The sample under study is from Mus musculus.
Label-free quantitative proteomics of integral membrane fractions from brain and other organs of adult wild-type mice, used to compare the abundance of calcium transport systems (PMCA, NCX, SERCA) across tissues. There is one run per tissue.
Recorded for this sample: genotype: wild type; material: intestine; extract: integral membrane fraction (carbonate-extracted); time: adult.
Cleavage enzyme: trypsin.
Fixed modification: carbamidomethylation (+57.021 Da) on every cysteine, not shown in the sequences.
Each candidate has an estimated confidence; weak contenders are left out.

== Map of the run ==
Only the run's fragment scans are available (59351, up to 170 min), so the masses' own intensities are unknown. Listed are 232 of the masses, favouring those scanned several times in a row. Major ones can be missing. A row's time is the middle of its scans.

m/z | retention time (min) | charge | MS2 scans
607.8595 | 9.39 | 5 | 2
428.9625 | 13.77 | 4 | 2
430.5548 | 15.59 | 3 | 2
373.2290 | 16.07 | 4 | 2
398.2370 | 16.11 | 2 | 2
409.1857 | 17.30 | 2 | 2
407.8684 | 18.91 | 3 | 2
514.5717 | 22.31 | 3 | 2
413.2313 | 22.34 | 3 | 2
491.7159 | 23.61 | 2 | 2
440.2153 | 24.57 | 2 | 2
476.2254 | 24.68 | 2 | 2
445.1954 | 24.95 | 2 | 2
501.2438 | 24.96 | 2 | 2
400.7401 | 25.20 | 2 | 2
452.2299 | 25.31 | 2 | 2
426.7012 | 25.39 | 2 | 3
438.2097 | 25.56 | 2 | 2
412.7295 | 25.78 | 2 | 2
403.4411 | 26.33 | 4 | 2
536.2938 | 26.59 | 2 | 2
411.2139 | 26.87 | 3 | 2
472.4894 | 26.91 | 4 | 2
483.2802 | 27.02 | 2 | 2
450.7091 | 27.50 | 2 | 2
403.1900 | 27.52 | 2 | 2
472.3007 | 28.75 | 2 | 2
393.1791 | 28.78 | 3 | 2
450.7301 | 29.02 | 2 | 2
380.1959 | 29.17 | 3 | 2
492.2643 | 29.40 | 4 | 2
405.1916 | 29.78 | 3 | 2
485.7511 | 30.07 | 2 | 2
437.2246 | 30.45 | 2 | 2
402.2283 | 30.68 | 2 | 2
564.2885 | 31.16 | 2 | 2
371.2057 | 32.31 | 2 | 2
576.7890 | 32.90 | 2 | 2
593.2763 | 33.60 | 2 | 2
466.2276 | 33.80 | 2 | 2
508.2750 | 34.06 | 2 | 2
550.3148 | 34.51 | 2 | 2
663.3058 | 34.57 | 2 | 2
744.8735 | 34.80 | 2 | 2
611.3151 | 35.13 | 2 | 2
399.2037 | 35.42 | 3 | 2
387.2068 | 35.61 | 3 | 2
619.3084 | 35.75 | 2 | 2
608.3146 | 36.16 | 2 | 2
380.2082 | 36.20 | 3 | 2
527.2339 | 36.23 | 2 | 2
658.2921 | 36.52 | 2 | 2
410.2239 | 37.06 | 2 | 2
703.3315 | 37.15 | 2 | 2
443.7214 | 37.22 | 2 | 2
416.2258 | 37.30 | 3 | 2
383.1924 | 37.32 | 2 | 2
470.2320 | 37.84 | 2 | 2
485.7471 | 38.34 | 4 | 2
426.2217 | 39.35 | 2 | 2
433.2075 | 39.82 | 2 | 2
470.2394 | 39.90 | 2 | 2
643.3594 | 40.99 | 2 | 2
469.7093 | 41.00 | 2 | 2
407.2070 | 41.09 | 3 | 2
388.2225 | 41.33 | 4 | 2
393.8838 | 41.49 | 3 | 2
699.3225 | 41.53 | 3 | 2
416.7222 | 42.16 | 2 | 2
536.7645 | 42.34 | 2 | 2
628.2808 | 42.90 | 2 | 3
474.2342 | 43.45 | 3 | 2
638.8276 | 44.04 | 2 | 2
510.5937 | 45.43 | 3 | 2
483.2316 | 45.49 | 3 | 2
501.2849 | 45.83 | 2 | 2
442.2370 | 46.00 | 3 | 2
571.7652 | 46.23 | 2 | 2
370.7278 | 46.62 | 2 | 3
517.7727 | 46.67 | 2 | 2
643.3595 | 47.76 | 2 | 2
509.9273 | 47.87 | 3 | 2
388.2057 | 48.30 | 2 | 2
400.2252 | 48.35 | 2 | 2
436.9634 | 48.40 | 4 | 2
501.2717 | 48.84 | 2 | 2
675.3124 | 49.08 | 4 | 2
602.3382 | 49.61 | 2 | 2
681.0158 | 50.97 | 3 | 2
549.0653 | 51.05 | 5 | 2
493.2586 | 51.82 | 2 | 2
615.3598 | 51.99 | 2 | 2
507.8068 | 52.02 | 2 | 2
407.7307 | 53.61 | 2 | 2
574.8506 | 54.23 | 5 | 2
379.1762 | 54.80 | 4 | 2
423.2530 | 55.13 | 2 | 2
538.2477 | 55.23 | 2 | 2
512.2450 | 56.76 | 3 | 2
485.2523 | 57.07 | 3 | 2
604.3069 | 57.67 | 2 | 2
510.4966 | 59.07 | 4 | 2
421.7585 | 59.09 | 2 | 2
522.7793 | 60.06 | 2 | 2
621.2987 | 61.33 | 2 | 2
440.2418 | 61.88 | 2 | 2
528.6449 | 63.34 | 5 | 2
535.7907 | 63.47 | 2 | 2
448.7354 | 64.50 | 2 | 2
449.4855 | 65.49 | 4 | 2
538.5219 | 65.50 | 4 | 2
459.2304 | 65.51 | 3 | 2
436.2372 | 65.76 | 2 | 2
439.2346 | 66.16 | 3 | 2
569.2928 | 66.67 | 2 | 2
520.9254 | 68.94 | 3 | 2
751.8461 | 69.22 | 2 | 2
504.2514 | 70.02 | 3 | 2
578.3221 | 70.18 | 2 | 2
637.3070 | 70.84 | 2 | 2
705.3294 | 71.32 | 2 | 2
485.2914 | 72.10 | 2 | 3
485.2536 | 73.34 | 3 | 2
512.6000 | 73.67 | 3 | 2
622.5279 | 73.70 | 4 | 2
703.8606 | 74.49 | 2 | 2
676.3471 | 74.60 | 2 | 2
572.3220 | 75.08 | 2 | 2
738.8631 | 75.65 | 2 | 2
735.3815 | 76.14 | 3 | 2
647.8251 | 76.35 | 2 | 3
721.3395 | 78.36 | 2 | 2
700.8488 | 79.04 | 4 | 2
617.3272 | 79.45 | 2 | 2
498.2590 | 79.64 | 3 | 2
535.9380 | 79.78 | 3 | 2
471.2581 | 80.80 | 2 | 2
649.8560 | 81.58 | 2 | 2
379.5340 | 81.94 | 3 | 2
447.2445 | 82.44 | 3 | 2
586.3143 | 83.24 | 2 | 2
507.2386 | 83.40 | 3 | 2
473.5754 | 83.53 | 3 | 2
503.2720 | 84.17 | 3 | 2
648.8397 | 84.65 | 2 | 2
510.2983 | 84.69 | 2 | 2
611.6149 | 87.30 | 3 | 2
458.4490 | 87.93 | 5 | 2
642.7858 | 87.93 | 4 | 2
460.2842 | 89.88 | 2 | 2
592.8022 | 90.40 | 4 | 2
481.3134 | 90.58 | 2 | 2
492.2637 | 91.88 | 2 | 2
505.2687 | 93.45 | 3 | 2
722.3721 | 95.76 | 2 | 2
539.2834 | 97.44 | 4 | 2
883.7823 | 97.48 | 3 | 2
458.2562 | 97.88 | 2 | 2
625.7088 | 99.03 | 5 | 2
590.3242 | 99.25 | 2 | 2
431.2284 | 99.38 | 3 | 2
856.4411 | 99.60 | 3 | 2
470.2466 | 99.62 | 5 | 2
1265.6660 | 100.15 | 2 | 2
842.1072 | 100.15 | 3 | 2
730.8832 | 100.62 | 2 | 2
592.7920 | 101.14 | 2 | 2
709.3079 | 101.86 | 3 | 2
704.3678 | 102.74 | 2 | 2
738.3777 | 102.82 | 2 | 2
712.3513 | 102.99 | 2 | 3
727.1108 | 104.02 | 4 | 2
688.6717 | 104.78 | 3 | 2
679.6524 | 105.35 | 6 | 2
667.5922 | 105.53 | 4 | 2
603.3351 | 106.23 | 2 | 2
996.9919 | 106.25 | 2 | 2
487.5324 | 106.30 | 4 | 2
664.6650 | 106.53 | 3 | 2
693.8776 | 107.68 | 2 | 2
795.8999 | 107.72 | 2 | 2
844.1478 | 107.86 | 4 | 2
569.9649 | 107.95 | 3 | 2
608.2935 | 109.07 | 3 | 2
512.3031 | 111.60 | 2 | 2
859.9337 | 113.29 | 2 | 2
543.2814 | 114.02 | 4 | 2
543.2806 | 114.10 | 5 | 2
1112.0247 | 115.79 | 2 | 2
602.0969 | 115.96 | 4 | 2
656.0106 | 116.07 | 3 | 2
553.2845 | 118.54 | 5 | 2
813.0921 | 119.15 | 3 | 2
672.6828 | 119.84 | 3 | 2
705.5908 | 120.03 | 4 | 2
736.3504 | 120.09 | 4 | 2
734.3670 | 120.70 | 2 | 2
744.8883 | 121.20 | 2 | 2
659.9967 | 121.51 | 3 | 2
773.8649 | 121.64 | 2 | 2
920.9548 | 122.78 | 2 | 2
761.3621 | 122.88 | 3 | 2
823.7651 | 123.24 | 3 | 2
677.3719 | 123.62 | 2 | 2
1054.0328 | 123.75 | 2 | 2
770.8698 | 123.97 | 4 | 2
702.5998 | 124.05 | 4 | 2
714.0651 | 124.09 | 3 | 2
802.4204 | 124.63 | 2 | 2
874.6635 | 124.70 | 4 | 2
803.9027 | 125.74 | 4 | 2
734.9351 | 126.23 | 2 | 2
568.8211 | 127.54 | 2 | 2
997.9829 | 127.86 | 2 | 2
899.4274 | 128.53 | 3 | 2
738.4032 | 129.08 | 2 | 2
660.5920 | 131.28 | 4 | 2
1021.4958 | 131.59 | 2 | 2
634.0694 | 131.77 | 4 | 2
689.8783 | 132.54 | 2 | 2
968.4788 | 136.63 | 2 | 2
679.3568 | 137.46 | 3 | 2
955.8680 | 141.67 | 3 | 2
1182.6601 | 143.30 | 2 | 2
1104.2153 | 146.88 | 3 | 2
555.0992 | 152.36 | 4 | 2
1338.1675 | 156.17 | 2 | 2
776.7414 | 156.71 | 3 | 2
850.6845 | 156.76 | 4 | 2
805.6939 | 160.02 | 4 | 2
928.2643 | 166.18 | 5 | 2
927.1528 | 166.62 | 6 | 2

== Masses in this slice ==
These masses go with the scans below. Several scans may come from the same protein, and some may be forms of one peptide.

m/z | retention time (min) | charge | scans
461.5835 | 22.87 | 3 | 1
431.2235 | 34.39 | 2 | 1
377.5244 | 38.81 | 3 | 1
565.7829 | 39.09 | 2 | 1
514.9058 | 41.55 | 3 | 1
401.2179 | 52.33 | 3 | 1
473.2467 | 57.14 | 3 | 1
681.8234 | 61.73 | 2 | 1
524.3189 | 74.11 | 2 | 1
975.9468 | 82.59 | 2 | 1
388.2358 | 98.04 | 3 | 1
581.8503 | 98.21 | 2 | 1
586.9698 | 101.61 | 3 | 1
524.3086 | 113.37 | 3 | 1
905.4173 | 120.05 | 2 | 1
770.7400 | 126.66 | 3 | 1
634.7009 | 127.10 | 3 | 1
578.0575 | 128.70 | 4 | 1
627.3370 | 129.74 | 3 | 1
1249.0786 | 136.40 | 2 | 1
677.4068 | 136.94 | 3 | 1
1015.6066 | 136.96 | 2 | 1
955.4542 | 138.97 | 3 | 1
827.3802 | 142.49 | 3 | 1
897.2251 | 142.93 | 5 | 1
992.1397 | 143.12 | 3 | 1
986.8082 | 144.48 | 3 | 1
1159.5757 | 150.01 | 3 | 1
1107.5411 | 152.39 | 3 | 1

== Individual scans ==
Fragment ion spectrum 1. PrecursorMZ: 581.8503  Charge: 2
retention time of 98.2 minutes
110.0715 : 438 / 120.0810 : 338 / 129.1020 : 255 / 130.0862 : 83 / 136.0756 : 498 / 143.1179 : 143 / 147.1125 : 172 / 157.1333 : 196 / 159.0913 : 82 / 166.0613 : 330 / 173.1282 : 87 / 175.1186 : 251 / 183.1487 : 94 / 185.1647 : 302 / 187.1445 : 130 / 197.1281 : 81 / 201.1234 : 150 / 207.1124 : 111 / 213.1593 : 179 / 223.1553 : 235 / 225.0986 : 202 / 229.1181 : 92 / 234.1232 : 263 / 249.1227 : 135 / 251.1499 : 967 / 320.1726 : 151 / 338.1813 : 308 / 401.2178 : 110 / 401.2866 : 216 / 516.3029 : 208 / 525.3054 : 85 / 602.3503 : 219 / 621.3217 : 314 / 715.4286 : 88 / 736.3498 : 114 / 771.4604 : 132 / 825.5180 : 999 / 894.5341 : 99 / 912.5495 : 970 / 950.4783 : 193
Ions assigned: y1 +R (175.1186); y3 +LL (401.2866); y7 (825.5180); y8 +S (912.5495); y9^2 +H (525.3054); b2 +LH (251.1499); b3 +S (338.1813); y8-18 (894.5341); b3-18 (320.1726); a2 (223.1553); VI-28 internal (185.1647); PV internal (197.1281); ID-28 internal (201.1234); VI internal (213.1593); HS internal (225.0986); ID internal (229.1181); immonium H (110.0715)
Suggested sequence: LHSPVIDLLR
Probability: 99%
Lower-ranked matches: none

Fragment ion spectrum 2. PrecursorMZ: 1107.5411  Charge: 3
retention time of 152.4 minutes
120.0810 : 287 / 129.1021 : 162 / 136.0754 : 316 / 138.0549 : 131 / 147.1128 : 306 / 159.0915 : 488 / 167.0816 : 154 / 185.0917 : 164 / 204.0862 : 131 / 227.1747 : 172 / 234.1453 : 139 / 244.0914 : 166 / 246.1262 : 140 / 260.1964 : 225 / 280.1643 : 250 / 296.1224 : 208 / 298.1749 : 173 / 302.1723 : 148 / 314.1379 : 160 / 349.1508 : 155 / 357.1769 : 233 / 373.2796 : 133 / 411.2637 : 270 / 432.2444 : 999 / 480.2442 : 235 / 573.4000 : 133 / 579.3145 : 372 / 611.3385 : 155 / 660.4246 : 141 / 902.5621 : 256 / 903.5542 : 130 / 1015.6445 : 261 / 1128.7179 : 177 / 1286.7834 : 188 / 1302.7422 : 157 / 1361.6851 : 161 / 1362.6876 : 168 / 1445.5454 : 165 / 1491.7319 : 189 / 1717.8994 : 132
Ions assigned: y1 +K (147.1128); y2 +I (260.1964); y3 +I (373.2796); y5 +SL (573.4000); y6 +S (660.4246); y8 +EL (902.5621); y9 +L (1015.6445); y10 +I (1128.7179); y12 +SA (1286.7834); b12 (1445.5454); y1-18 (129.1021); a2 (246.1262); immonium F (120.0810); immonium Y (136.0754)
Suggested sequence: CLFGFDSNCQESPSEYISAILELSSLIIK
Probability: 90%
Lower-ranked matches: none

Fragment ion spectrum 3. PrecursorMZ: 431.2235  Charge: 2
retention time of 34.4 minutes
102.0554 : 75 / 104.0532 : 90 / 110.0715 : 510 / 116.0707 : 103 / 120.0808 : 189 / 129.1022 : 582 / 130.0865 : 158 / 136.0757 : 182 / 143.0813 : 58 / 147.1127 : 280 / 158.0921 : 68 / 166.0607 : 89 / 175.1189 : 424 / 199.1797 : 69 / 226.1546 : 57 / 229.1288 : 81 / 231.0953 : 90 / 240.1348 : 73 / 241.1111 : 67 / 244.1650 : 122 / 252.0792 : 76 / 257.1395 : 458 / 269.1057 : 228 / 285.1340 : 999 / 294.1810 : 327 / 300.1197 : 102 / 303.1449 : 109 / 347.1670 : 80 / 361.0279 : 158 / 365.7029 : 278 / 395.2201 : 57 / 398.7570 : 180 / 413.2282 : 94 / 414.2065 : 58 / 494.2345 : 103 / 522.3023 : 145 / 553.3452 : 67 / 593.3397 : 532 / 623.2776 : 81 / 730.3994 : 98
Ions assigned: y1 +R (175.1189); y4 +AYI (522.3023); y5 +A (593.3397); y6 +H (730.3994); y6^2 (365.7029); b2 +MH (269.1057); y1-17 (158.0921); a2 (241.1111); immonium M (104.0532); immonium H (110.0715); immonium Y (136.0757)
Suggested sequence: MHAAYIR
Probability: 95%
Lower-ranked matches: none

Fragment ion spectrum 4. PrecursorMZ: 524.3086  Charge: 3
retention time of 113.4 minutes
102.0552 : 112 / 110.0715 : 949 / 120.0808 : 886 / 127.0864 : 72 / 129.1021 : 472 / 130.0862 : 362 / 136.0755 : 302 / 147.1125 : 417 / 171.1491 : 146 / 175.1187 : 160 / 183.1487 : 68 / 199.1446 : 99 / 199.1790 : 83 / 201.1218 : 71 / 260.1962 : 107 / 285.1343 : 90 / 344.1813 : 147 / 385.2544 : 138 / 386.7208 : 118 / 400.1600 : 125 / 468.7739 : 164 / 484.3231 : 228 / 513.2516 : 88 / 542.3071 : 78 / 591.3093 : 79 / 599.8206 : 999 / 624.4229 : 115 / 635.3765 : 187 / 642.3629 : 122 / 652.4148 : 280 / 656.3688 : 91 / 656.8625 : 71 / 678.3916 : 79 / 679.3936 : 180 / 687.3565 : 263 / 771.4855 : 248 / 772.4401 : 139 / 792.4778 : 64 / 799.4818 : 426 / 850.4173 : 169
Ions assigned: y1 +K (147.1125); y2 +L (260.1962); y5 +FDI (635.3765); y6 +H (772.4401); y6^2 (386.7208); b4 (484.3231); b6 +PA (652.4148); b7 +F (799.4818); b8^2 +H (468.7739); b9^2 +F (542.3071); b10^2 +D (599.8206); b11^2 +I (656.3688); y1-18 (129.1021); y1-17 (130.0862); y11-18^2 (642.3629); b2-17^2 (127.0864); b10-17^2 (591.3093); a6 (624.4229); a7 (771.4855); FH internal (285.1343); HFD internal (400.1600); immonium H (110.0715); immonium F (120.0808)
Suggested sequence: RLLTPAFHFDILK
Probability: 99%
Lower-ranked matches: none

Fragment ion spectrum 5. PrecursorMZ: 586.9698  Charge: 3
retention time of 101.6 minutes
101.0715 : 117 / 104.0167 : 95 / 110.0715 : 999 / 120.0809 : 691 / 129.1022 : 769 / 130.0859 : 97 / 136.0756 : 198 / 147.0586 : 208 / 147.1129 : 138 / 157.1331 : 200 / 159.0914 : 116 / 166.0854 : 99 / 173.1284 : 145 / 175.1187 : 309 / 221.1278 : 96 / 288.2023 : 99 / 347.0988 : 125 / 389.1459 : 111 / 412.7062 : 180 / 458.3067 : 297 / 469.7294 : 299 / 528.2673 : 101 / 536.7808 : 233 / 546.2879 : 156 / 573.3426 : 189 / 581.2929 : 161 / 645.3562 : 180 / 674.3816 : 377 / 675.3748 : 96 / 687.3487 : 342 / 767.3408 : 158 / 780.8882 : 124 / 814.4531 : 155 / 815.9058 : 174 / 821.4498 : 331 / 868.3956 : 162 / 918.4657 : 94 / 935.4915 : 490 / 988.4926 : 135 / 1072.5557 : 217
Ions assigned: y1 +R (175.1187); y2 +I (288.2023); y4 +AV (458.3067); y6 +TD (674.3816); y7 +F (821.4498); y8 +N (935.4915); y9 +H (1072.5557); y9^2 (536.7808); y14^2 (815.9058); b6 (687.3487); b7^2 +H (412.7062); b8^2 +N (469.7294); y8-17 (918.4657); y9-17^2 (528.2673); p-17^3 (581.2929); ACD internal (347.0988); CDL internal (389.1459); immonium H (110.0715); immonium F (120.0809)
Suggested sequence: KACDLVHNFTDAVIR
Probability: 99%
Lower-ranked matches: none

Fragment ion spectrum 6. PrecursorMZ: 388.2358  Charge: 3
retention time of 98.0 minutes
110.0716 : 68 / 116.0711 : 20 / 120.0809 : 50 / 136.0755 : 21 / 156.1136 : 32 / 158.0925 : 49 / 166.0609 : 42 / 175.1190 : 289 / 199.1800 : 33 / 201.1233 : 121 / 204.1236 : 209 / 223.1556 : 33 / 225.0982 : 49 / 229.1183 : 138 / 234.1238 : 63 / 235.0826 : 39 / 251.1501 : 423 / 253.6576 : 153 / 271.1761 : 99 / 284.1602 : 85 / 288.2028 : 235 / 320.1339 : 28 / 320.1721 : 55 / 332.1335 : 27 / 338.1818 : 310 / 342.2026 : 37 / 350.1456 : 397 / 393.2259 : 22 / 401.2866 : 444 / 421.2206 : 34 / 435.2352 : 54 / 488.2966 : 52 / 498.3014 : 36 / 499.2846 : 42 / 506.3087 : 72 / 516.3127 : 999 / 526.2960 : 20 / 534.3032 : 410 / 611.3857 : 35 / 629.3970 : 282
Same neutral mass as scan 1, in a different charge state and at about the same time. Shared peaks include that scan's b2, b3, y1 and y3.
Ions assigned: y1 +R (175.1190); y2 +L (288.2028); y3 +L (401.2866); y4 +D (516.3127); y5 +I (629.3970); b2 +LH (251.1501); b3 +S (338.1818); b4 +P (435.2352); b5 +V (534.3032); y1-17 (158.0925); y2-17 (271.1761); y4-18 (498.3014); y4-17 (499.2846); y5-18 (611.3857); b3-18 (320.1721); a2 (223.1556); a5 (506.3087); ID-28 internal (201.1233); HS internal (225.0982); ID internal (229.1183); SPV internal (284.1602); IDL internal (342.2026); HSPV internal (421.2206); immonium H (110.0716)
Suggested sequence: LHSPVIDLLR
Probability: 99%
Lower-ranked matches: none

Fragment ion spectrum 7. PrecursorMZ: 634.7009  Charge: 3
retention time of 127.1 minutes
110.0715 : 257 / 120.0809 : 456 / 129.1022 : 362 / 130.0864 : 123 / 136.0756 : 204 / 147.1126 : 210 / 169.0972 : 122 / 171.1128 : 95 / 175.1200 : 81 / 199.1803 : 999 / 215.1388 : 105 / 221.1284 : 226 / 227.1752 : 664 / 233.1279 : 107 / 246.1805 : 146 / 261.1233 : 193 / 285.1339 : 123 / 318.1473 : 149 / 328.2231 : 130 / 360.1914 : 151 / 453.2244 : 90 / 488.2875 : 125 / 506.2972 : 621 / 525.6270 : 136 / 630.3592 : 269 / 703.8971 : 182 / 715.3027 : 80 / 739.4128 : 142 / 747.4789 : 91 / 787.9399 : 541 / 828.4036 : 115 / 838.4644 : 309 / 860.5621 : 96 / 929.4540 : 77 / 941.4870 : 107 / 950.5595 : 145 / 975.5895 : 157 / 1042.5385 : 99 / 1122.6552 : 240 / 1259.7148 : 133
Ions assigned: y1 +K (147.1126); y2 +V (246.1805); y4 +PY (506.2972); y6 +LK (747.4789); y7 +I (860.5621); y8 +D (975.5895); y9 +F (1122.6552); y10 +H (1259.7148); y10^2 (630.3592); y11^2 +F (703.8971); y12^2 +A (739.4128); y13^2 +P (787.9399); y13^3 (525.6270); y14^2 +T (838.4644); b2 +LL (227.1752); b3 +T (328.2231); b9 (1042.5385); y1-18 (129.1022); y1-17 (130.0864); y4-18 (488.2875); a2 (199.1803); PA internal (169.0972); LT internal (215.1388); PY-28 internal (233.1279); PY internal (261.1233); FH internal (285.1339); PYV internal (360.1914); PAFH internal (453.2244); immonium H (110.0715); immonium F (120.0809); immonium Y (136.0756)
Suggested sequence: LLTPAFHFDILKPYVK
Probability: 99%
Lower-ranked matches: none

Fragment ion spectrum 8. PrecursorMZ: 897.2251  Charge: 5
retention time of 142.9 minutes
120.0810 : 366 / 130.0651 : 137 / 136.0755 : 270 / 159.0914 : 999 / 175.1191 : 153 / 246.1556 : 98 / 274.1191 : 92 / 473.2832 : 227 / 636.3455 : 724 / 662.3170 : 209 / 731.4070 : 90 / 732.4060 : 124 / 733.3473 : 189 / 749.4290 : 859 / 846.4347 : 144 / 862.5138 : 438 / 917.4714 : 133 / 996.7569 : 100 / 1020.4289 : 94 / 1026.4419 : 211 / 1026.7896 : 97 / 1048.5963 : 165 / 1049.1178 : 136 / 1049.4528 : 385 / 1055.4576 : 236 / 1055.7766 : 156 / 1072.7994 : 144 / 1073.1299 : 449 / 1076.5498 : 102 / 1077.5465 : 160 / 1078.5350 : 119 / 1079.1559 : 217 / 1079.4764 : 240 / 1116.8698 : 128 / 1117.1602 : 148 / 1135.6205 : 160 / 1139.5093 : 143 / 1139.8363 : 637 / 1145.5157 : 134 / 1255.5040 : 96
Ions assigned: y1 +R (175.1191); y2 +A (246.1556); y4 +NL (473.2832); y5 +Y (636.3455); y6 +L (749.4290); y7 +I (862.5138); y8 +W (1048.5963); y9 +S (1135.6205); b11 (1255.5040); y6-17 (732.4060); SW internal (274.1191); immonium F (120.0810); immonium Y (136.0755); immonium W (159.0914)
Suggested sequence: DEHGKELSDEDIRAEADTFMFGGHDTTASALSWILYNLAR
Probability: 90%
Lower-ranked matches: none

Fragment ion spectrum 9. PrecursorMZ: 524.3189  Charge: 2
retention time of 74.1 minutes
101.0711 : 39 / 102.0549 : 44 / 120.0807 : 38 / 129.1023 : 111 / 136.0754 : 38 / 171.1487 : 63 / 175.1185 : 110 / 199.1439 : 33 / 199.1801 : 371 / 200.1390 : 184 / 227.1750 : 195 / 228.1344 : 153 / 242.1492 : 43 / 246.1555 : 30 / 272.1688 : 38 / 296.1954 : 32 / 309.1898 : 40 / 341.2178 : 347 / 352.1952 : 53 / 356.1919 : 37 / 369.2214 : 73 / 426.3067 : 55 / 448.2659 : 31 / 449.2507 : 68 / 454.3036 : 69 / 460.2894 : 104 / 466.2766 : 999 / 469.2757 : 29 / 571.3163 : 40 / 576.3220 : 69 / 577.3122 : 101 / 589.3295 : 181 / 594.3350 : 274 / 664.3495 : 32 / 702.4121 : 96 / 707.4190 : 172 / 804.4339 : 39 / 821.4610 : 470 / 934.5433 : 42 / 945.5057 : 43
Ions assigned: y1 +R (175.1185); y2 +P (272.1688); y3 +P (369.2214); y4 +P (466.2766); y5 +Q (594.3350); y6 +I (707.4190); y7 +N (821.4610); y8 +L (934.5433); b2 +LL (227.1750); b3 +N (341.2178); b4 +I (454.3036); y3-17 (352.1952); y4-18 (448.2659); y4-17 (449.2507); y5-17 (577.3122); y7-17 (804.4339); a2 (199.1801); a4 (426.3067); LN-28 internal (200.1390); LN internal (228.1344); IQ internal (242.1492); NIQ internal (356.1919); LNIQ internal (469.2757); immonium Q (101.0711)
Suggested sequence: LLNIQPPPR
Probability: 99%
Lower-ranked matches: none

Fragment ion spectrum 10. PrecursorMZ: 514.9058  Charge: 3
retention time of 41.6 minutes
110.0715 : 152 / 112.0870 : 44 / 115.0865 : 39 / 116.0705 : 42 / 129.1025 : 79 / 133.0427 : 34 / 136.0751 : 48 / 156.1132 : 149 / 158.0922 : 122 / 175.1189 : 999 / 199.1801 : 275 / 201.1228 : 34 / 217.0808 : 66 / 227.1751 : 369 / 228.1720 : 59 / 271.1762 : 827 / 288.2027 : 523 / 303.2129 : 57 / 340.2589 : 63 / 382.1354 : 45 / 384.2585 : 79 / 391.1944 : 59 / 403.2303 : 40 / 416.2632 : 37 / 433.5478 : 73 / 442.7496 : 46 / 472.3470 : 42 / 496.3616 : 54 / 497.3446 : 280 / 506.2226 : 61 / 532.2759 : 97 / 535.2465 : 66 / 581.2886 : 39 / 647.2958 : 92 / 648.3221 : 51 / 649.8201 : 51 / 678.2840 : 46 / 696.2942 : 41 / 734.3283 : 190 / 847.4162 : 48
Ions assigned: y1 +R (175.1189); y2 +I (288.2027); y3 +D (403.2303); y4 +E (532.2759); y5 +D (647.2958); y6 +S (734.3283); y7 +L (847.4162); y10^2 +GKE (581.2886); y11^2 +H (649.8201); y11^3 (433.5478); b3 +DEH (382.1354); b6 +GKE (696.2942); b9^2 +LSD (506.2226); y1-17 (158.0922); y2-17 (271.1762); b6-18 (678.2840); a2 (217.0808); LS internal (201.1228); immonium H (110.0715); immonium R-17 (112.0870)
Suggested sequence: DEHGKELSDEDIR
Probability: 99%
Lower-ranked matches: none

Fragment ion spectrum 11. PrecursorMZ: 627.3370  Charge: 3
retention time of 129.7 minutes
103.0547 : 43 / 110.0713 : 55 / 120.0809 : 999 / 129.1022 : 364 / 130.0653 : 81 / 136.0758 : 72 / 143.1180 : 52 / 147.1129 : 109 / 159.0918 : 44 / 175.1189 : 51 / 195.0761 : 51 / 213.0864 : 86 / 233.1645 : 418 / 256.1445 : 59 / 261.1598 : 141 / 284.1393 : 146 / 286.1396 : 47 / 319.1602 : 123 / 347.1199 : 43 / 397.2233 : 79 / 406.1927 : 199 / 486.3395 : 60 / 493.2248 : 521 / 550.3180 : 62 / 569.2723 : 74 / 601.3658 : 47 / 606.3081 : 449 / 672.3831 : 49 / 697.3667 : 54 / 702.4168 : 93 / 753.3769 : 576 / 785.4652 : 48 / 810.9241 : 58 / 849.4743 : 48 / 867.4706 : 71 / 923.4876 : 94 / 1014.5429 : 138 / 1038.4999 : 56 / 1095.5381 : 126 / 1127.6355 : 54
Ions assigned: y1 +K (147.1129); y3 +GD (319.1602); y4 +S (406.1927); y5 +S (493.2248); y6 +L (606.3081); y7 +F (753.3769); y9 +GL (923.4876); y10 +D (1038.4999); y11 +G (1095.5381); b2 +FL (261.1598); b5 +KPW (672.3831); b6 +L (785.4652); b9 +GDG (1014.5429); b10 +L (1127.6355); y1-18 (129.1022); a2 (233.1645); PW-28 internal (256.1445); PW internal (284.1393); LGD internal (286.1396); SSGD internal (347.1199); PWL internal (397.2233); PWLGD internal (569.2723); immonium F (120.0809); immonium W (159.0918)
Suggested sequence: FLKPWLGDGLFLSSGDK
Probability: 99%
Lower-ranked matches: none

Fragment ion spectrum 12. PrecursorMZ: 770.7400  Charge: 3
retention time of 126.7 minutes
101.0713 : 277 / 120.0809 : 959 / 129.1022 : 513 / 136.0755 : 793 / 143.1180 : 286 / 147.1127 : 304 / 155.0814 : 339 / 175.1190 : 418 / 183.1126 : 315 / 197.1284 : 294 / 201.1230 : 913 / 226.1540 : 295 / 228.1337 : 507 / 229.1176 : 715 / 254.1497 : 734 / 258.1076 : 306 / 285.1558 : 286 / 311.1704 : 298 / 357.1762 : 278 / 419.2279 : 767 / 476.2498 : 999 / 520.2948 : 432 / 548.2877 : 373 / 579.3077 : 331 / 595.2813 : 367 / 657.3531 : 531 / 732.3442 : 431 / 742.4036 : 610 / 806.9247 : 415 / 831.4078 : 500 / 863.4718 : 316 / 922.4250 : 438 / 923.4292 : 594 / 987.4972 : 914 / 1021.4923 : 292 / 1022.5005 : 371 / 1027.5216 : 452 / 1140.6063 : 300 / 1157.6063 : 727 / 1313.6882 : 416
Ions assigned: y1 +R (175.1190); y5 (595.2813); y6 +H (732.3442); y7 +V (831.4078); y9 +GV (987.4972); y11 +GI (1157.6063); y11^2 (579.3077); y13 +GV (1313.6882); y13^2 (657.3531); y15^2 +GL (742.4036); y16^2 +E (806.9247); y17^2 +L (863.4718); b2 +EV (229.1176); a2 (201.1230); VQ internal (228.1337); QE internal (258.1076); VQE internal (357.1762); immonium Q (101.0713); immonium Y (136.0755)
Suggested sequence: EVVQELEGLGVGIGVVHAGYER
Probability: 99%
Lower-ranked matches: none

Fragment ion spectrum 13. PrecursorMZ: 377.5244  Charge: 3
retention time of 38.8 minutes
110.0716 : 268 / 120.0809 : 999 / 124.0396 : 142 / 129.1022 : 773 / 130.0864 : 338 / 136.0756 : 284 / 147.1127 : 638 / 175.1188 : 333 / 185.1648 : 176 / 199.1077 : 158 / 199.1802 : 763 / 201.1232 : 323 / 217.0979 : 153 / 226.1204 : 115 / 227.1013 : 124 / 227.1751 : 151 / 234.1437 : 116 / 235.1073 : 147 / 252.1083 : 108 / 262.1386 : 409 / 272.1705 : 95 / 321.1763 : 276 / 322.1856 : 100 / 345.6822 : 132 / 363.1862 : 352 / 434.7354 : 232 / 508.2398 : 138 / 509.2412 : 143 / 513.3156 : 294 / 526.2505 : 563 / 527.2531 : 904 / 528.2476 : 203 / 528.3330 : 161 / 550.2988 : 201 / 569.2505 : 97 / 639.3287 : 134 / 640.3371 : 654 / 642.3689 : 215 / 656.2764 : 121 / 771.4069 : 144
Ions assigned: y1 +R (175.1188); y5 (642.3689); y6 +E (771.4069); y7^2 +P (434.7354); a2 (235.1073); immonium F (120.0809)
Suggested sequence: FDPENPQKR
Probability: 99%
Lower-ranked matches: none

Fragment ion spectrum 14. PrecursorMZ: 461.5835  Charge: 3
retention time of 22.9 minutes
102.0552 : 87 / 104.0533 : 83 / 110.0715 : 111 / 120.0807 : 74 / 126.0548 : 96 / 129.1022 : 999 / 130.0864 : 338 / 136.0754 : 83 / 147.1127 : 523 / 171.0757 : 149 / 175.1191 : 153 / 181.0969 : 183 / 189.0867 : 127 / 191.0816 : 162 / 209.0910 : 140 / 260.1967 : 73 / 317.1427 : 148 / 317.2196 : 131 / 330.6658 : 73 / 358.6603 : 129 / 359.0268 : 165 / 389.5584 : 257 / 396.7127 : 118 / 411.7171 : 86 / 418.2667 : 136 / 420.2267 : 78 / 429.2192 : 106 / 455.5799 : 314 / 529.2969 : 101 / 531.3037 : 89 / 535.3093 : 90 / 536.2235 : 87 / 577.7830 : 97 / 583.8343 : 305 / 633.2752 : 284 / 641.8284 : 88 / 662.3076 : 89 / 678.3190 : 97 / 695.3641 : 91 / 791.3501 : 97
Ions assigned: y1 +K (147.1127); y9^2 (535.3093); y10^2 +P (583.8343); y10^3 (389.5584); y1-18 (129.1022); y1-17 (130.0864); a1 (102.0552); a2 (189.0867); p-18^3 (455.5799)
Suggested sequence: ESPLRKPENNAK
Probability: 90%
Lower-ranked matches: none

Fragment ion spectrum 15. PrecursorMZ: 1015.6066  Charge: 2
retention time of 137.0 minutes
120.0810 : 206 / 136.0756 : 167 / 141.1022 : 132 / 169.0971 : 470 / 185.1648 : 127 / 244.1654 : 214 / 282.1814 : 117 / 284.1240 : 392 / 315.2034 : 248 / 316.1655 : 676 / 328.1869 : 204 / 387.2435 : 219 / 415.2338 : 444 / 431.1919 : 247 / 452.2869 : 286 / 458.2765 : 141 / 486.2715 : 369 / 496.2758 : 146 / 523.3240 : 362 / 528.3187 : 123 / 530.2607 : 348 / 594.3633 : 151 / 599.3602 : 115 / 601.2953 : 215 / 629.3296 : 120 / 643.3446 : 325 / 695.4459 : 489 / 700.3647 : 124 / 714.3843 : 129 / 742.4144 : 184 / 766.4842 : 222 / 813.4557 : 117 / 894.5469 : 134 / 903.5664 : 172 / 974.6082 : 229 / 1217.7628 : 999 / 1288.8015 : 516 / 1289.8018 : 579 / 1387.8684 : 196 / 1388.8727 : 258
Ions assigned: y2 +PK (244.1654); y3 +A (315.2034); y7 (695.4459); y8 +A (766.4842); y9 +Q (894.5469); y12 +PLL (1217.7628); y13 +A (1288.8015); y14 +V (1387.8684); b3 +IVD (328.1869); b5 +PA (496.2758); b6 +F (643.3446); b7 +V (742.4144); b8 +A (813.4557); a2 (185.1648); APL internal (282.1814); DPA internal (284.1240); PAF internal (316.1655); PAFV internal (415.2338); DPAF internal (431.1919); PLLQ internal (452.2869); PAFVA internal (486.2715); PLLQA internal (523.3240); immonium F (120.0810); y13 13C (1289.8018); y14 13C (1388.8727)
Suggested sequence: IVDPAFVAPLLQAPALVAPK
Probability: 99%
Lower-ranked matches: none

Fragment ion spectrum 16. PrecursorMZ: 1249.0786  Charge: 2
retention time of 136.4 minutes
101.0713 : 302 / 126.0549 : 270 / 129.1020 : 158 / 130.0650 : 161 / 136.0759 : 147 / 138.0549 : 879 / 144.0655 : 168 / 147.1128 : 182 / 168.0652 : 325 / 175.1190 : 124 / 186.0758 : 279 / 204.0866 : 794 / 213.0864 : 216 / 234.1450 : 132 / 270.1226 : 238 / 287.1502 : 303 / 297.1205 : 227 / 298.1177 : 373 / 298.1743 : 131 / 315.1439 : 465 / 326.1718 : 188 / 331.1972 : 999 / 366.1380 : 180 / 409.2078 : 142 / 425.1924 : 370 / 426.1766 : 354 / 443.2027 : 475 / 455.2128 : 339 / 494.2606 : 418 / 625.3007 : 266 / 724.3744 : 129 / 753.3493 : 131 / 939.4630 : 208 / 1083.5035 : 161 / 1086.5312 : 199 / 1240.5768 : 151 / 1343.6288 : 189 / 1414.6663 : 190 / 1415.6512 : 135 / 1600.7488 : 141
Ions assigned: y1 +K (147.1128); y2 +S (234.1450); y3 +P (331.1972); y4 +Y (494.2606); y5 +M (625.3007); y6 +V (724.3744); y9 +SGA (939.4630); y10 +F (1086.5312); y12 +EQ (1343.6288); y13 +A (1414.6663); y14 +W (1600.7488); b2 +QW (315.1439); b3 +Q (443.2027); y1-18 (129.1020); b2-17 (298.1177); b3-18 (425.1924); b3-17 (426.1766); a1 (101.0713); a2 (287.1502); p-17^2 (1240.5768); PD internal (213.0864); PDI internal (326.1718); PDIE internal (455.2128); immonium Y (136.0759)
Suggested sequence: QWQPDIEWAEQFSGAVMYPSK
Probability: 99%
Lower-ranked matches: none

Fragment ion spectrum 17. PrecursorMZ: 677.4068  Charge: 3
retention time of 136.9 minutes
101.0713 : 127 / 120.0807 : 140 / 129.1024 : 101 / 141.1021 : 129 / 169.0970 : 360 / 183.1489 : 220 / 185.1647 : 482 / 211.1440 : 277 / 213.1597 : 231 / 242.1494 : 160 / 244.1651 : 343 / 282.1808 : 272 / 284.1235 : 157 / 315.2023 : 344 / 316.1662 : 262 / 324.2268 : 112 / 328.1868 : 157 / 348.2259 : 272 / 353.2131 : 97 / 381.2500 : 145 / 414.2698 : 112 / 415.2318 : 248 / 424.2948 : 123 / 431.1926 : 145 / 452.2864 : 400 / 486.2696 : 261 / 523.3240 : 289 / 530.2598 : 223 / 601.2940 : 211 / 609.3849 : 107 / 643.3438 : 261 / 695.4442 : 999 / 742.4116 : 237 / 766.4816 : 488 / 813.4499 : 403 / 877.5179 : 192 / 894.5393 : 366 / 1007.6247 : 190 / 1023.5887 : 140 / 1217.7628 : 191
Same neutral mass as scan 15, at another charge and at about the same time. Recurring here: that scan's b7, b8, y2, y3, y7, y8, y9 and y12.
Ions assigned: y2 +PK (244.1651); y3 +A (315.2023); y4 +V (414.2698); y7 +PAL (695.4442); y7^2 (348.2259); y8 +A (766.4816); y9 +Q (894.5393); y10 +L (1007.6247); y12 +PL (1217.7628); y12^2 (609.3849); b2 +IV (213.1597); b3 +D (328.1868); b6 +PAF (643.3438); b7 +V (742.4116); b8 +A (813.4499); b10 +PL (1023.5887); y1-18 (129.1024); y9-17 (877.5179); a2 (185.1647); PA-28 internal (141.1021); PA internal (169.0970); PL-28 internal (183.1489); PL internal (211.1440); LQ internal (242.1494); APL internal (282.1808); DPA internal (284.1235); PAF internal (316.1662); PLL internal (324.2268); VAPL internal (381.2500); PAFV internal (415.2318); DPAF internal (431.1926); PLLQ internal (452.2864); PAFVA internal (486.2696); PLLQA internal (523.3240); immonium Q (101.0713); immonium F (120.0807)
Suggested sequence: IVDPAFVAPLLQAPALVAPK
Probability: 99%
Lower-ranked matches: none

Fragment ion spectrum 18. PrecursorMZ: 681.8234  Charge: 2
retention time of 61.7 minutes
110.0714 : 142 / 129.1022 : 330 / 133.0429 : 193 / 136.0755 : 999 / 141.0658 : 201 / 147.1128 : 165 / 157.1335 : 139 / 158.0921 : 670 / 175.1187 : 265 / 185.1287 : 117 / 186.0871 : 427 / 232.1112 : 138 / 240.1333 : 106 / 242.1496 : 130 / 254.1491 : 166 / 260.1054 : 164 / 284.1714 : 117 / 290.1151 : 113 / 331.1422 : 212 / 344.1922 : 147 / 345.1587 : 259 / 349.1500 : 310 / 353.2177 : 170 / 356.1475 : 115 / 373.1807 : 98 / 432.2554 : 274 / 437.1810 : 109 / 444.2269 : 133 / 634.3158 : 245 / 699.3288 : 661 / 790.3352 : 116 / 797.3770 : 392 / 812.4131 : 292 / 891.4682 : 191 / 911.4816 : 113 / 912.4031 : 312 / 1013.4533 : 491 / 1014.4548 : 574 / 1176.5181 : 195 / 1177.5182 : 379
Ions assigned: nothing assigned
Suggested sequence: no peptide assigned
Several fragments fit a peptide of similar m/z: NAYTDYSDSVAR/2 at m/z 681.30, with y1 (175.1187); b2 (186.0871); b3 (349.1500); y4 (432.2554); y6 (634.3158); y7 (797.3770); y8 (912.4031); y9 (1013.4533); y10 (1176.5181)

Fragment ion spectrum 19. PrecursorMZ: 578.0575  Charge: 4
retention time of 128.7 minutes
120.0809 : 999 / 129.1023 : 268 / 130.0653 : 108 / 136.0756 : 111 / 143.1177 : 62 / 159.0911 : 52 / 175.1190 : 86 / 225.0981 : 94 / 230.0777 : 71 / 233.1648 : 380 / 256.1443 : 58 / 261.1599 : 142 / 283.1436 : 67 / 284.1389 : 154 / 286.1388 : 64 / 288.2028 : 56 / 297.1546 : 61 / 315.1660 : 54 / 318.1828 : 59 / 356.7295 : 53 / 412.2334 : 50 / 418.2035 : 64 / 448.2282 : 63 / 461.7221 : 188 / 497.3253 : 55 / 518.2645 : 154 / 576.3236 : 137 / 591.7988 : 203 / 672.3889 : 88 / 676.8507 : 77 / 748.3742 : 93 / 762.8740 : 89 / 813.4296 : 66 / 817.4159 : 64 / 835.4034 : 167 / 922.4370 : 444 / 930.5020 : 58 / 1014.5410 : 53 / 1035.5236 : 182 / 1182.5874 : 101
Relative to scan 11, this peptide measures about 429.21 Da heavier. Shared peaks include that scan's b2, b5 and b9. Shifted by that mass: scan 11's y1 to 576.3236 (y4 here), y3 to 748.3742 (y6 here), y4 to 835.4034 (y7 here), y5 to 922.4370 (y8 here), y6 to 1035.5236 (y9 here).
Ions assigned: y1 +R (175.1190); y3 +WS (448.2282); y4 +K (576.3236); y6 +GD (748.3742); y7 +S (835.4034); y7^2 (418.2035); y8 +S (922.4370); y8^2 (461.7221); y9 +L (1035.5236); y9^2 (518.2645); y10 +F (1182.5874); y10^2 (591.7988); y12^2 +GL (676.8507); y14^2 +GD (762.8740); b2 +FL (261.1599); b5 +KPW (672.3889); b9 (1014.5410); a2 (233.1648); GDG internal (230.0777); PW-28 internal (256.1443); PW internal (284.1389); LGD internal (286.1388); GLF internal (318.1828); KPW internal (412.2334); immonium F (120.0809); immonium W (159.0911)
Suggested sequence: FLKPWLGDGLFLSSGDKWSR
Probability: 99%
Lower-ranked matches: none

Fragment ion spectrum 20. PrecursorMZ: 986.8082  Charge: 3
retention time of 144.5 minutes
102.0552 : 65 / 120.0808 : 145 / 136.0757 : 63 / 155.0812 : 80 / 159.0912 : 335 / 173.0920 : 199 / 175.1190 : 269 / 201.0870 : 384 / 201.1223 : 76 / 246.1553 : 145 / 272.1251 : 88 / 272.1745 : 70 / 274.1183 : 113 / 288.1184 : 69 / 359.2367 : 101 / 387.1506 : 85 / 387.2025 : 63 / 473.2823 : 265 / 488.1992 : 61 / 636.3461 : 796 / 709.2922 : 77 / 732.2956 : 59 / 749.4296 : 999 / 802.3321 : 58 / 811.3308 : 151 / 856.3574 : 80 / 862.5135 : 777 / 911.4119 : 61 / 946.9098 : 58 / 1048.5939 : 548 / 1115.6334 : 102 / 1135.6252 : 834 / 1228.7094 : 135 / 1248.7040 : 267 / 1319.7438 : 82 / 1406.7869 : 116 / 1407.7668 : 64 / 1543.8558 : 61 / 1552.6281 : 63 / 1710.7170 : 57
Relative to scan 8, this peptide measures about 1523.69 Da lighter. Shared peaks include that scan's y1, y2, y4, y5, y6, y7, y8 and y9.
Ions assigned: y1 +R (175.1190); y2 +A (246.1553); y3 +L (359.2367); y4 +N (473.2823); y5 +Y (636.3461); y6 +L (749.4296); y7 +I (862.5135); y8 +W (1048.5939); y9 +S (1135.6252); y10 +L (1248.7040); y11 +A (1319.7438); y12 +S (1406.7869); b2 +AE (201.0870); b3 +A (272.1251); b4 +D (387.1506); b5 +T (488.1992); b15 (1552.6281); b17 +SA (1710.7170); b14-18^2 (732.2956); b16-18^2 (811.3308); b19-18^2 (946.9098); a2 (173.0920); LS internal (201.1223); SW internal (274.1183); ADT internal (288.1184); LSW internal (387.2025); immonium E (102.0552); immonium F (120.0808); immonium Y (136.0757); immonium W (159.0912)
Suggested sequence: AEADTFMFGGHDTTASALSWILYNLAR
Probability: 99%
Lower-ranked matches: none

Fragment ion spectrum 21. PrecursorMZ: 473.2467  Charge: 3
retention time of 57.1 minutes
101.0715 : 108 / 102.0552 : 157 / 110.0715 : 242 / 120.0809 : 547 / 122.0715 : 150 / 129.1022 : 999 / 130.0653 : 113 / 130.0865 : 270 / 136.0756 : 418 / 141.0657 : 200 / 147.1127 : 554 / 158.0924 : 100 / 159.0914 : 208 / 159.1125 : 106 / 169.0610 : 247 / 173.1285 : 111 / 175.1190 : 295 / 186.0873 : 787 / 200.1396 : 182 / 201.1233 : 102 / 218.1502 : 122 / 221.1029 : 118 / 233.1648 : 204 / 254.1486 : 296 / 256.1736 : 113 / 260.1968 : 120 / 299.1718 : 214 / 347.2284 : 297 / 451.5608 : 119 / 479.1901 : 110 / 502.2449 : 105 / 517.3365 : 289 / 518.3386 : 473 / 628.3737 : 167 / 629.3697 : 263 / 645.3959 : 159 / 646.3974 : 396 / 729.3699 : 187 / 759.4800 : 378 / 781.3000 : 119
Ions assigned: y1 +K (147.1127); y2 +A (218.1502); y4 +M[Oxidation]H (502.2449); y6 +NI (729.3699); y1-18 (129.1022); y1-17 (130.0865); y2-18 (200.1396); y2-17 (201.1233); a2 (233.1648); immonium Q (101.0715); immonium H (110.0715); immonium F (120.0809)
Suggested sequence: IFNQSVNIM[Oxidation]HAK
Probability: 90%
Lower-ranked matches: none
Apparently also in the isolation window: ANIQAVSLK/2 at m/z 472.28, with b2 (186.0873); y2 (260.1968); b3 (299.1718); y3 (347.2284); y5 (517.3365); y6 (645.3959)

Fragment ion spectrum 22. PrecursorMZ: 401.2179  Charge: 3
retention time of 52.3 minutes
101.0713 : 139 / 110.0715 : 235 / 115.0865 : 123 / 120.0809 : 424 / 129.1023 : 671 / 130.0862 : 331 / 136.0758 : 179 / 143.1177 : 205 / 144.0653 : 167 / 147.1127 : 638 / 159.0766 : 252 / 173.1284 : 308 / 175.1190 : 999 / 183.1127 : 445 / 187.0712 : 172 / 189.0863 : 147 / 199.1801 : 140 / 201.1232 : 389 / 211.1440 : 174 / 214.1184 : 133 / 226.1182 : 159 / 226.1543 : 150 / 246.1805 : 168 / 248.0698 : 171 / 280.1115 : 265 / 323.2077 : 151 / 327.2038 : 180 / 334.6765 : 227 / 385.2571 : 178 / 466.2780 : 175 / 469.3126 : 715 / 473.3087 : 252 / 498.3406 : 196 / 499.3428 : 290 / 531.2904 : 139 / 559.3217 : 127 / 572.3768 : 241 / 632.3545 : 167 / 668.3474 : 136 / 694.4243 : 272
Ions assigned: y1 +K (147.1127); y4 +PPK (469.3126); y6 +PQ (694.4243); b2 +LS (201.1232); y1-18 (129.1023); y1-17 (130.0862); b2-18 (183.1127); a2 (173.1284); PPK internal (323.2077); immonium Q (101.0713); immonium F (120.0809)
Suggested sequence: LSCFPQPPKK
Probability: 90%
Lower-ranked matches: none

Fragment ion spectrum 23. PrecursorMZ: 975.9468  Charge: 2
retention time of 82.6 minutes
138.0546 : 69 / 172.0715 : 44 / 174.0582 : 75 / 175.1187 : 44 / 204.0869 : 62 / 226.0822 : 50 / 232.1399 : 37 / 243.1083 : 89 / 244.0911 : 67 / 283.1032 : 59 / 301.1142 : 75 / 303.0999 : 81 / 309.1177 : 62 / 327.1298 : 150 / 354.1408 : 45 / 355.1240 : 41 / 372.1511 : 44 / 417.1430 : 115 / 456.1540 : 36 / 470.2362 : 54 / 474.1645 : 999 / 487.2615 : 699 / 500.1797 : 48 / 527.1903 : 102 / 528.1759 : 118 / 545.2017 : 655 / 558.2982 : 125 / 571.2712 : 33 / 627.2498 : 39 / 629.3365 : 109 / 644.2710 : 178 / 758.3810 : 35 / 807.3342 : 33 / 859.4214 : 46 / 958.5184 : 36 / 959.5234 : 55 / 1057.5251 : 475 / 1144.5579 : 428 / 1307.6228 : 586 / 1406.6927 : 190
Ions assigned: y1 +R (175.1187); y2 +G (232.1399); y5 +PGT (487.2615); y6 +A (558.2982); y7 +A (629.3365); y8 +E (758.3810); y9 +T (859.4214); y11 +PT (1057.5251); y12 +S (1144.5579); y13 +Y (1307.6228); y14 +V (1406.6927); b1 +[Acetyl]-M (174.0582); b2 +E (303.0999); b3 +N (417.1430); b4 +G (474.1645); b5 +A (545.2017); b6 +V (644.2710); b7 +Y (807.3342); y5-17 (470.2362); b4-18 (456.1540); b5-18 (527.1903); b5-17 (528.1759); b6-17 (627.2498); NG internal (172.0715); EN-18 internal (226.0822); NGA internal (243.1083); EN internal (244.0911); ENG-18 internal (283.1032); ENG internal (301.1142); ENGA internal (372.1511); PTTEAA internal (571.2712)
Suggested sequence: [Acetyl]-MENGAVYSPTTEAAPGTGR
Probability: 99%
Lower-ranked matches: none

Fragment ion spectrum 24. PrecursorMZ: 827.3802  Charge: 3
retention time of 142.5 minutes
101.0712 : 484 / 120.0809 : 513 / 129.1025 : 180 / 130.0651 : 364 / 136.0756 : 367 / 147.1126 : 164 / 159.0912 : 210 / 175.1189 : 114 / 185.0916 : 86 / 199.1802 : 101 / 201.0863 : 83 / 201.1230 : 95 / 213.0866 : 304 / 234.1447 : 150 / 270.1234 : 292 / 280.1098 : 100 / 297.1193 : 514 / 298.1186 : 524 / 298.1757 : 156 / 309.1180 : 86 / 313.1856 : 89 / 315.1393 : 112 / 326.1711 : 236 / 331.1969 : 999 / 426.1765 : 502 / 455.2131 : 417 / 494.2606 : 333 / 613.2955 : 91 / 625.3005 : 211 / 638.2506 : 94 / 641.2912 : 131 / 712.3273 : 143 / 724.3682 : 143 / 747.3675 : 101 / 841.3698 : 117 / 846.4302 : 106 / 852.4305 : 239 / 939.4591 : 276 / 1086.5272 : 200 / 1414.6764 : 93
Relative to scan 16, this peptide measures about 17.02 Da lighter. Shared peaks include that scan's y2, y3, y4, y5, y6, y9, y10 and y13. Moved by the same mass: scan 16's b2 to 298.1186, b3 to 426.1765.
Ions assigned: y1 +K (147.1126); y2 +S (234.1447); y3 +P (331.1969); y4 +Y (494.2606); y5 +M (625.3005); y6 +V (724.3682); y8 +GA (852.4305); y9 +S (939.4591); y10 +F (1086.5272); y13 +AEQ (1414.6764); b2 +[Gln->pyro-Glu]-QW (298.1186); b3 +Q (426.1765); b5 +PD (638.2506); y1-18 (129.1025); y3-18 (313.1856); b2-18 (280.1098); a2 (270.1234); PS internal (185.0916); AE internal (201.0863); PD internal (213.0866); PDI internal (326.1711); PDIE internal (455.2131); PDIEW internal (641.2912); PDIEWA internal (712.3273); immonium Q (101.0712); immonium F (120.0809); immonium Y (136.0756); immonium W (159.0912)
Suggested sequence: [Gln->pyro-Glu]-QWQPDIEWAEQFSGAVMYPSK
Probability: 99%
Lower-ranked matches: none

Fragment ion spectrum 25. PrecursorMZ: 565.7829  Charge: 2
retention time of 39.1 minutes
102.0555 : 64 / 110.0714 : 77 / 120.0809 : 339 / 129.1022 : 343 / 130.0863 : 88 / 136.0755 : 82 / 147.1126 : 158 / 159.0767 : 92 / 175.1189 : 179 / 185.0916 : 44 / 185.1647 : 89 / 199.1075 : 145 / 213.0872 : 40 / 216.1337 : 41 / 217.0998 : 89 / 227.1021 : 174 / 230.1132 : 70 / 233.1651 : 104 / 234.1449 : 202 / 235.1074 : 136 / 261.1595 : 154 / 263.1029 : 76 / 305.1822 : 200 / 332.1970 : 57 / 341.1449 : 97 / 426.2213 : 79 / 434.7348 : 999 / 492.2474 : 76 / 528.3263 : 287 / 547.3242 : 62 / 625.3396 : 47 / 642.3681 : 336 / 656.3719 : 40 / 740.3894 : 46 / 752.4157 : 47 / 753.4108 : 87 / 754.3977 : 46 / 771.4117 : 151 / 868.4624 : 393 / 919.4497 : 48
Same neutral mass as scan 13, at another charge and at about the same time. The peaks in common include that scan's y1, y5, y6 and y7^2.
Ions assigned: y1 +R (175.1189); y4 +PQK (528.3263); y5 +N (642.3681); y6 +E (771.4117); y7 +P (868.4624); y7^2 (434.7348); y8^2 +D (492.2474); b2 +FD (263.1029); y5-17 (625.3396); y7-17^2 (426.2213); a2 (235.1074); DP-28 internal (185.0916); PE-28 internal (199.1075); DP internal (213.0872); PE internal (227.1021); PEN internal (341.1449); immonium E (102.0555); immonium F (120.0809)
Suggested sequence: FDPENPQKR
Probability: 99%
Lower-ranked matches: none

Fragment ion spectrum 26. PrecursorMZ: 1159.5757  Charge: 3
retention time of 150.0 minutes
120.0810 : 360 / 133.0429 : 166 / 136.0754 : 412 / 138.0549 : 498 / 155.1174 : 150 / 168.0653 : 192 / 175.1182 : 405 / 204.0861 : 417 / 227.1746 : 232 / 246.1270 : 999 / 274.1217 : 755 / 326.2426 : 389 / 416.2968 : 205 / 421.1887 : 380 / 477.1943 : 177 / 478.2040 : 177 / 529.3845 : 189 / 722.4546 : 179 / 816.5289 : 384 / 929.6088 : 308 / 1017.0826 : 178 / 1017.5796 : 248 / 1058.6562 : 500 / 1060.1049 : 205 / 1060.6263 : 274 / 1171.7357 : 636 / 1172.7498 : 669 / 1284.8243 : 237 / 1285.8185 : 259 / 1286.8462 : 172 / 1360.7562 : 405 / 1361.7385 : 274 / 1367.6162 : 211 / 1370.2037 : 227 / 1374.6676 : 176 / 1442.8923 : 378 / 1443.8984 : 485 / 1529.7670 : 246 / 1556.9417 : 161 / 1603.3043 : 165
Against scan 2, the neutral mass is about 156.10 Da heavier. Shifted by that mass: that scan's y2 to 416.2968 (y3 here), y3 to 529.3845 (y4 here), y6 to 816.5289 (y7 here), y8 to 1058.6562 (y9 here), y9 to 1171.7357 (y10 here).
Ions assigned: y1 +R (175.1182); y3 +IK (416.2968); y4 +I (529.3845); y7 +SSL (816.5289); y8 +L (929.6088); y9 +E (1058.6562); y10 +L (1171.7357); y11 +I (1284.8243); y13 +SA (1442.8923); y19^2 (1060.1049); b2 +CL (274.1217); b3 +F (421.1887); b4 +G (478.2040); a1 (133.0429); a2 (246.1270); IL internal (227.1746); PSEY internal (477.1943); immonium F (120.0810); immonium Y (136.0754); y11 13C (1285.8185); y13 13C (1443.8984)
Suggested sequence: CLFGFDSNCQESPSEYISAILELSSLIIKR
Probability: 90%
Lower-ranked matches: none

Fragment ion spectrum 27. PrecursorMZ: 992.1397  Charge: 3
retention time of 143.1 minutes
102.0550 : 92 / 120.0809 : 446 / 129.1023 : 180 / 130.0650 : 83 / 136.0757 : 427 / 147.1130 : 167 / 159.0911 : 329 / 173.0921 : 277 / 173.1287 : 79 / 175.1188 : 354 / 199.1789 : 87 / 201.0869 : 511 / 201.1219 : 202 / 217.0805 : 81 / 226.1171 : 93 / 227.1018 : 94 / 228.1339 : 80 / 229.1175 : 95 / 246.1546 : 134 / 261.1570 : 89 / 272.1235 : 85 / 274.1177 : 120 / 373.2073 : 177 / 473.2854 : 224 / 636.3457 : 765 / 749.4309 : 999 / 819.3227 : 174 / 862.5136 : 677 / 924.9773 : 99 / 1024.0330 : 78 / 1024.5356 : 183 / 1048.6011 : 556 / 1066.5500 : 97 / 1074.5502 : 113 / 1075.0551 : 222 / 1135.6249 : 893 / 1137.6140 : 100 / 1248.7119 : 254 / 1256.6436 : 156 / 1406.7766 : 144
Relative to scan 20, this peptide measures about 15.99 Da heavier. Recurring here: scan 20's y4, y5, y6, y7, y8, y9, y10 and y12.
Ions assigned: y1 +R (175.1188); y2 +A (246.1546); y4 +NL (473.2854); y5 +Y (636.3457); y6 +L (749.4309); y7 +I (862.5136); y8 +W (1048.6011); y9 +S (1135.6249); y10 +L (1248.7119); y12 +SA (1406.7766); b2 +AE (201.0869); b3 +A (272.1235); b16-18^2 (819.3227); a2 (173.0921); LS-28 internal (173.1287); LS internal (201.1219); DT internal (217.0805); NL internal (228.1339); SW internal (274.1177); immonium E (102.0550); immonium F (120.0809); immonium Y (136.0757); immonium W (159.0911)
Suggested sequence: AEADTFM[Oxidation]FGGHDTTASALSWILYNLAR
Probability: 90%
Lower-ranked matches: none

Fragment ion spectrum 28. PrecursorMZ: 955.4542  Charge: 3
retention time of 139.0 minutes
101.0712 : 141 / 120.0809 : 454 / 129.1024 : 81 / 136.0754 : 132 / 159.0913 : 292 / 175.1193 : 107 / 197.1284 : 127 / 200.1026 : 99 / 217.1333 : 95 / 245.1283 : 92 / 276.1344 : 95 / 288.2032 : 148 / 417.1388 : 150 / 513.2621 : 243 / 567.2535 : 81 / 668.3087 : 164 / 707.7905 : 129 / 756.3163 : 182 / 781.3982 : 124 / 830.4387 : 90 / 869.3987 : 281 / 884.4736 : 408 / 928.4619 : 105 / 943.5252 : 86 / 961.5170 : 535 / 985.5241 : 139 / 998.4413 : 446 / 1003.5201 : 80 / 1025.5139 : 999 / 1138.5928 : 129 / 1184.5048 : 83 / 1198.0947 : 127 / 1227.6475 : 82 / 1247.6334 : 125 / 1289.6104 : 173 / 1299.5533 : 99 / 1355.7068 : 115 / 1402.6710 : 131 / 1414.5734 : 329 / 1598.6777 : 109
Ions assigned: y5 (668.3087); y6 +L (781.3982); y7 +F (928.4619); y8 +P (1025.5139); y8^2 (513.2621); y9 +L (1138.5928); b6 (756.3163); b7 +I (869.3987); b8 +E (998.4413); b9 +W (1184.5048); b10 +D (1299.5533); b11 +D (1414.5734); b11^2 (707.7905); b13 +LA (1598.6777); y1-18 (129.1024); y8-64 (961.5170); AQ internal (200.1026); PF-28 internal (217.1333); PF internal (245.1283); WDD internal (417.1388); immonium Q (101.0712); immonium F (120.0809); immonium W (159.0913)
Suggested sequence: DREPEEIEWDDLAQLPFLTM[Oxidation]CIK
Probability: 99%
Lower-ranked matches: none

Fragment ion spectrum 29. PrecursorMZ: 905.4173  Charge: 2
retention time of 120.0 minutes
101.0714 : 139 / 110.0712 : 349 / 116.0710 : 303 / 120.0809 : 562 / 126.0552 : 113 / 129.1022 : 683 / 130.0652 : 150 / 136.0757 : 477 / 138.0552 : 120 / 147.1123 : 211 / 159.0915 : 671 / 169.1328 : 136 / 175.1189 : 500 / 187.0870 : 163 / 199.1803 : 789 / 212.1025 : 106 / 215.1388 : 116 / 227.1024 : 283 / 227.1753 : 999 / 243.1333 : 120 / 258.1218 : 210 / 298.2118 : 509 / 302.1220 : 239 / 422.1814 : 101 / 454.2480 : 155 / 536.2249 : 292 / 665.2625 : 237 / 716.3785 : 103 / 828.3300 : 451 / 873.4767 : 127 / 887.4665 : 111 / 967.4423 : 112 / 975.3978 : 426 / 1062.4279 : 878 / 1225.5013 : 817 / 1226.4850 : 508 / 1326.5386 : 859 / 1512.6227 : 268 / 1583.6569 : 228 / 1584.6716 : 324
Ions assigned: y1 +R (175.1189); y3 +CS (422.1814); y4 +N (536.2249); y5 +E (665.2625); y6 +Y (828.3300); y7 +F (975.3978); y8 +S (1062.4279); y9 +Y (1225.5013); y10 +T (1326.5386); y11 +W (1512.6227); y12 +A (1583.6569); b2 +IL (227.1753); b3 +A (298.2118); a2 (199.1803); AW internal (258.1218); immonium F (120.0809); immonium Y (136.0757); immonium W (159.0915); y12 13C (1584.6716)
Suggested sequence: ILAWTYSFYENCSR
Probability: 99%
Lower-ranked matches: none

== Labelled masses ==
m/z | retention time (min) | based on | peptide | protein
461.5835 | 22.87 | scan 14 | ESPLRKPENNAK | Cmtm6
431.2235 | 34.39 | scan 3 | MHAAYIR | Ndufs2
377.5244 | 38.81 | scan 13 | FDPENPQKR | Cyp4f16
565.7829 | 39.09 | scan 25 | FDPENPQKR | Cyp4f16
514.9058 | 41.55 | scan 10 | DEHGKELSDEDIR | Cyp4f16
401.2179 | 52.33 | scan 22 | LSCFPQPPKK | Cyp4f16
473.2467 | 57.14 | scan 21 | IFNQSVNIM[Oxidation]HAK | Cyp4f16
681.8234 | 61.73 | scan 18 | no label | -
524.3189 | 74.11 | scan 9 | LLNIQPPPR | Ndufs2
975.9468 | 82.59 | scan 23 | [Acetyl]-MENGAVYSPTTEAAPGTGR | Cmtm6
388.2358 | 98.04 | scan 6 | LHSPVIDLLR | Cyp4f16
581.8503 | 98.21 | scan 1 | LHSPVIDLLR | Cyp4f16
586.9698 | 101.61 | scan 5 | KACDLVHNFTDAVIR | Cyp4f16
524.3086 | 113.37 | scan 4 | RLLTPAFHFDILK | Cyp4f16
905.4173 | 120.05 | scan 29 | ILAWTYSFYENCSR | Cyp4f16
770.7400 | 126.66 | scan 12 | EVVQELEGLGVGIGVVHAGYER | Dnajc16
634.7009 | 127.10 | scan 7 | LLTPAFHFDILKPYVK | Cyp4f16
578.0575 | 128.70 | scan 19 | FLKPWLGDGLFLSSGDKWSR | Cyp4f16
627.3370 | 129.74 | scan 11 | FLKPWLGDGLFLSSGDK | Cyp4f16
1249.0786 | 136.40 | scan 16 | QWQPDIEWAEQFSGAVMYPSK | Ndufs2
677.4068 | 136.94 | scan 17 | IVDPAFVAPLLQAPALVAPK | Cyp4f16
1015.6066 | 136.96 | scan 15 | IVDPAFVAPLLQAPALVAPK | Cyp4f16
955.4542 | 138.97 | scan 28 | DREPEEIEWDDLAQLPFLTM[Oxidation]CIK | Cyp4f16
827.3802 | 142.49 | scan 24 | [Gln->pyro-Glu]-QWQPDIEWAEQFSGAVMYPSK | Ndufs2
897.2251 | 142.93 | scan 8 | DEHGKELSDEDIRAEADTFMFGGHDTTASALSWILYNLAR | Cyp4f16
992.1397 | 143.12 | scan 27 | AEADTFM[Oxidation]FGGHDTTASALSWILYNLAR | Cyp4f16
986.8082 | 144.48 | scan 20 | AEADTFMFGGHDTTASALSWILYNLAR | Cyp4f16
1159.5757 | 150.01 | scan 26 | CLFGFDSNCQESPSEYISAILELSSLIIKR | Cyp4f16
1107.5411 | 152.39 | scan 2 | CLFGFDSNCQESPSEYISAILELSSLIIK | Cyp4f16

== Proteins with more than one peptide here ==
- Scans 1, 2, 4, 5, 6, 7, 8, 10, 11, 13, 15, 17, 19, 20, 21, 22, 25, 26, 27, 28 and 29: 17 peptides of Cytochrome P450 CYP4F16 (Cyp4f16, Q99N17). These scans cover residues 34-57, 101-120, 127-146, 149-177, 206-235, 258-272, 307-346, 364-386, 391-400 and 445-453 of its 524 residues.
- Scans 3, 9, 16 and 24: 3 peptides of NADH dehydrogenase [ubiquinone] iron-sulfur protein 2, mitochondrial (Ndufs2, Q91WD5). These scans cover residues 36-56, 158-166 and 222-228 of its 463 residues.
- Scans 14 and 23: 2 peptides of CKLF-like MARVEL transmembrane domain-containing protein 6 (Cmtm6, Q9CZ69). These scans cover residues 1-19 and 162-173 of its 183 residues.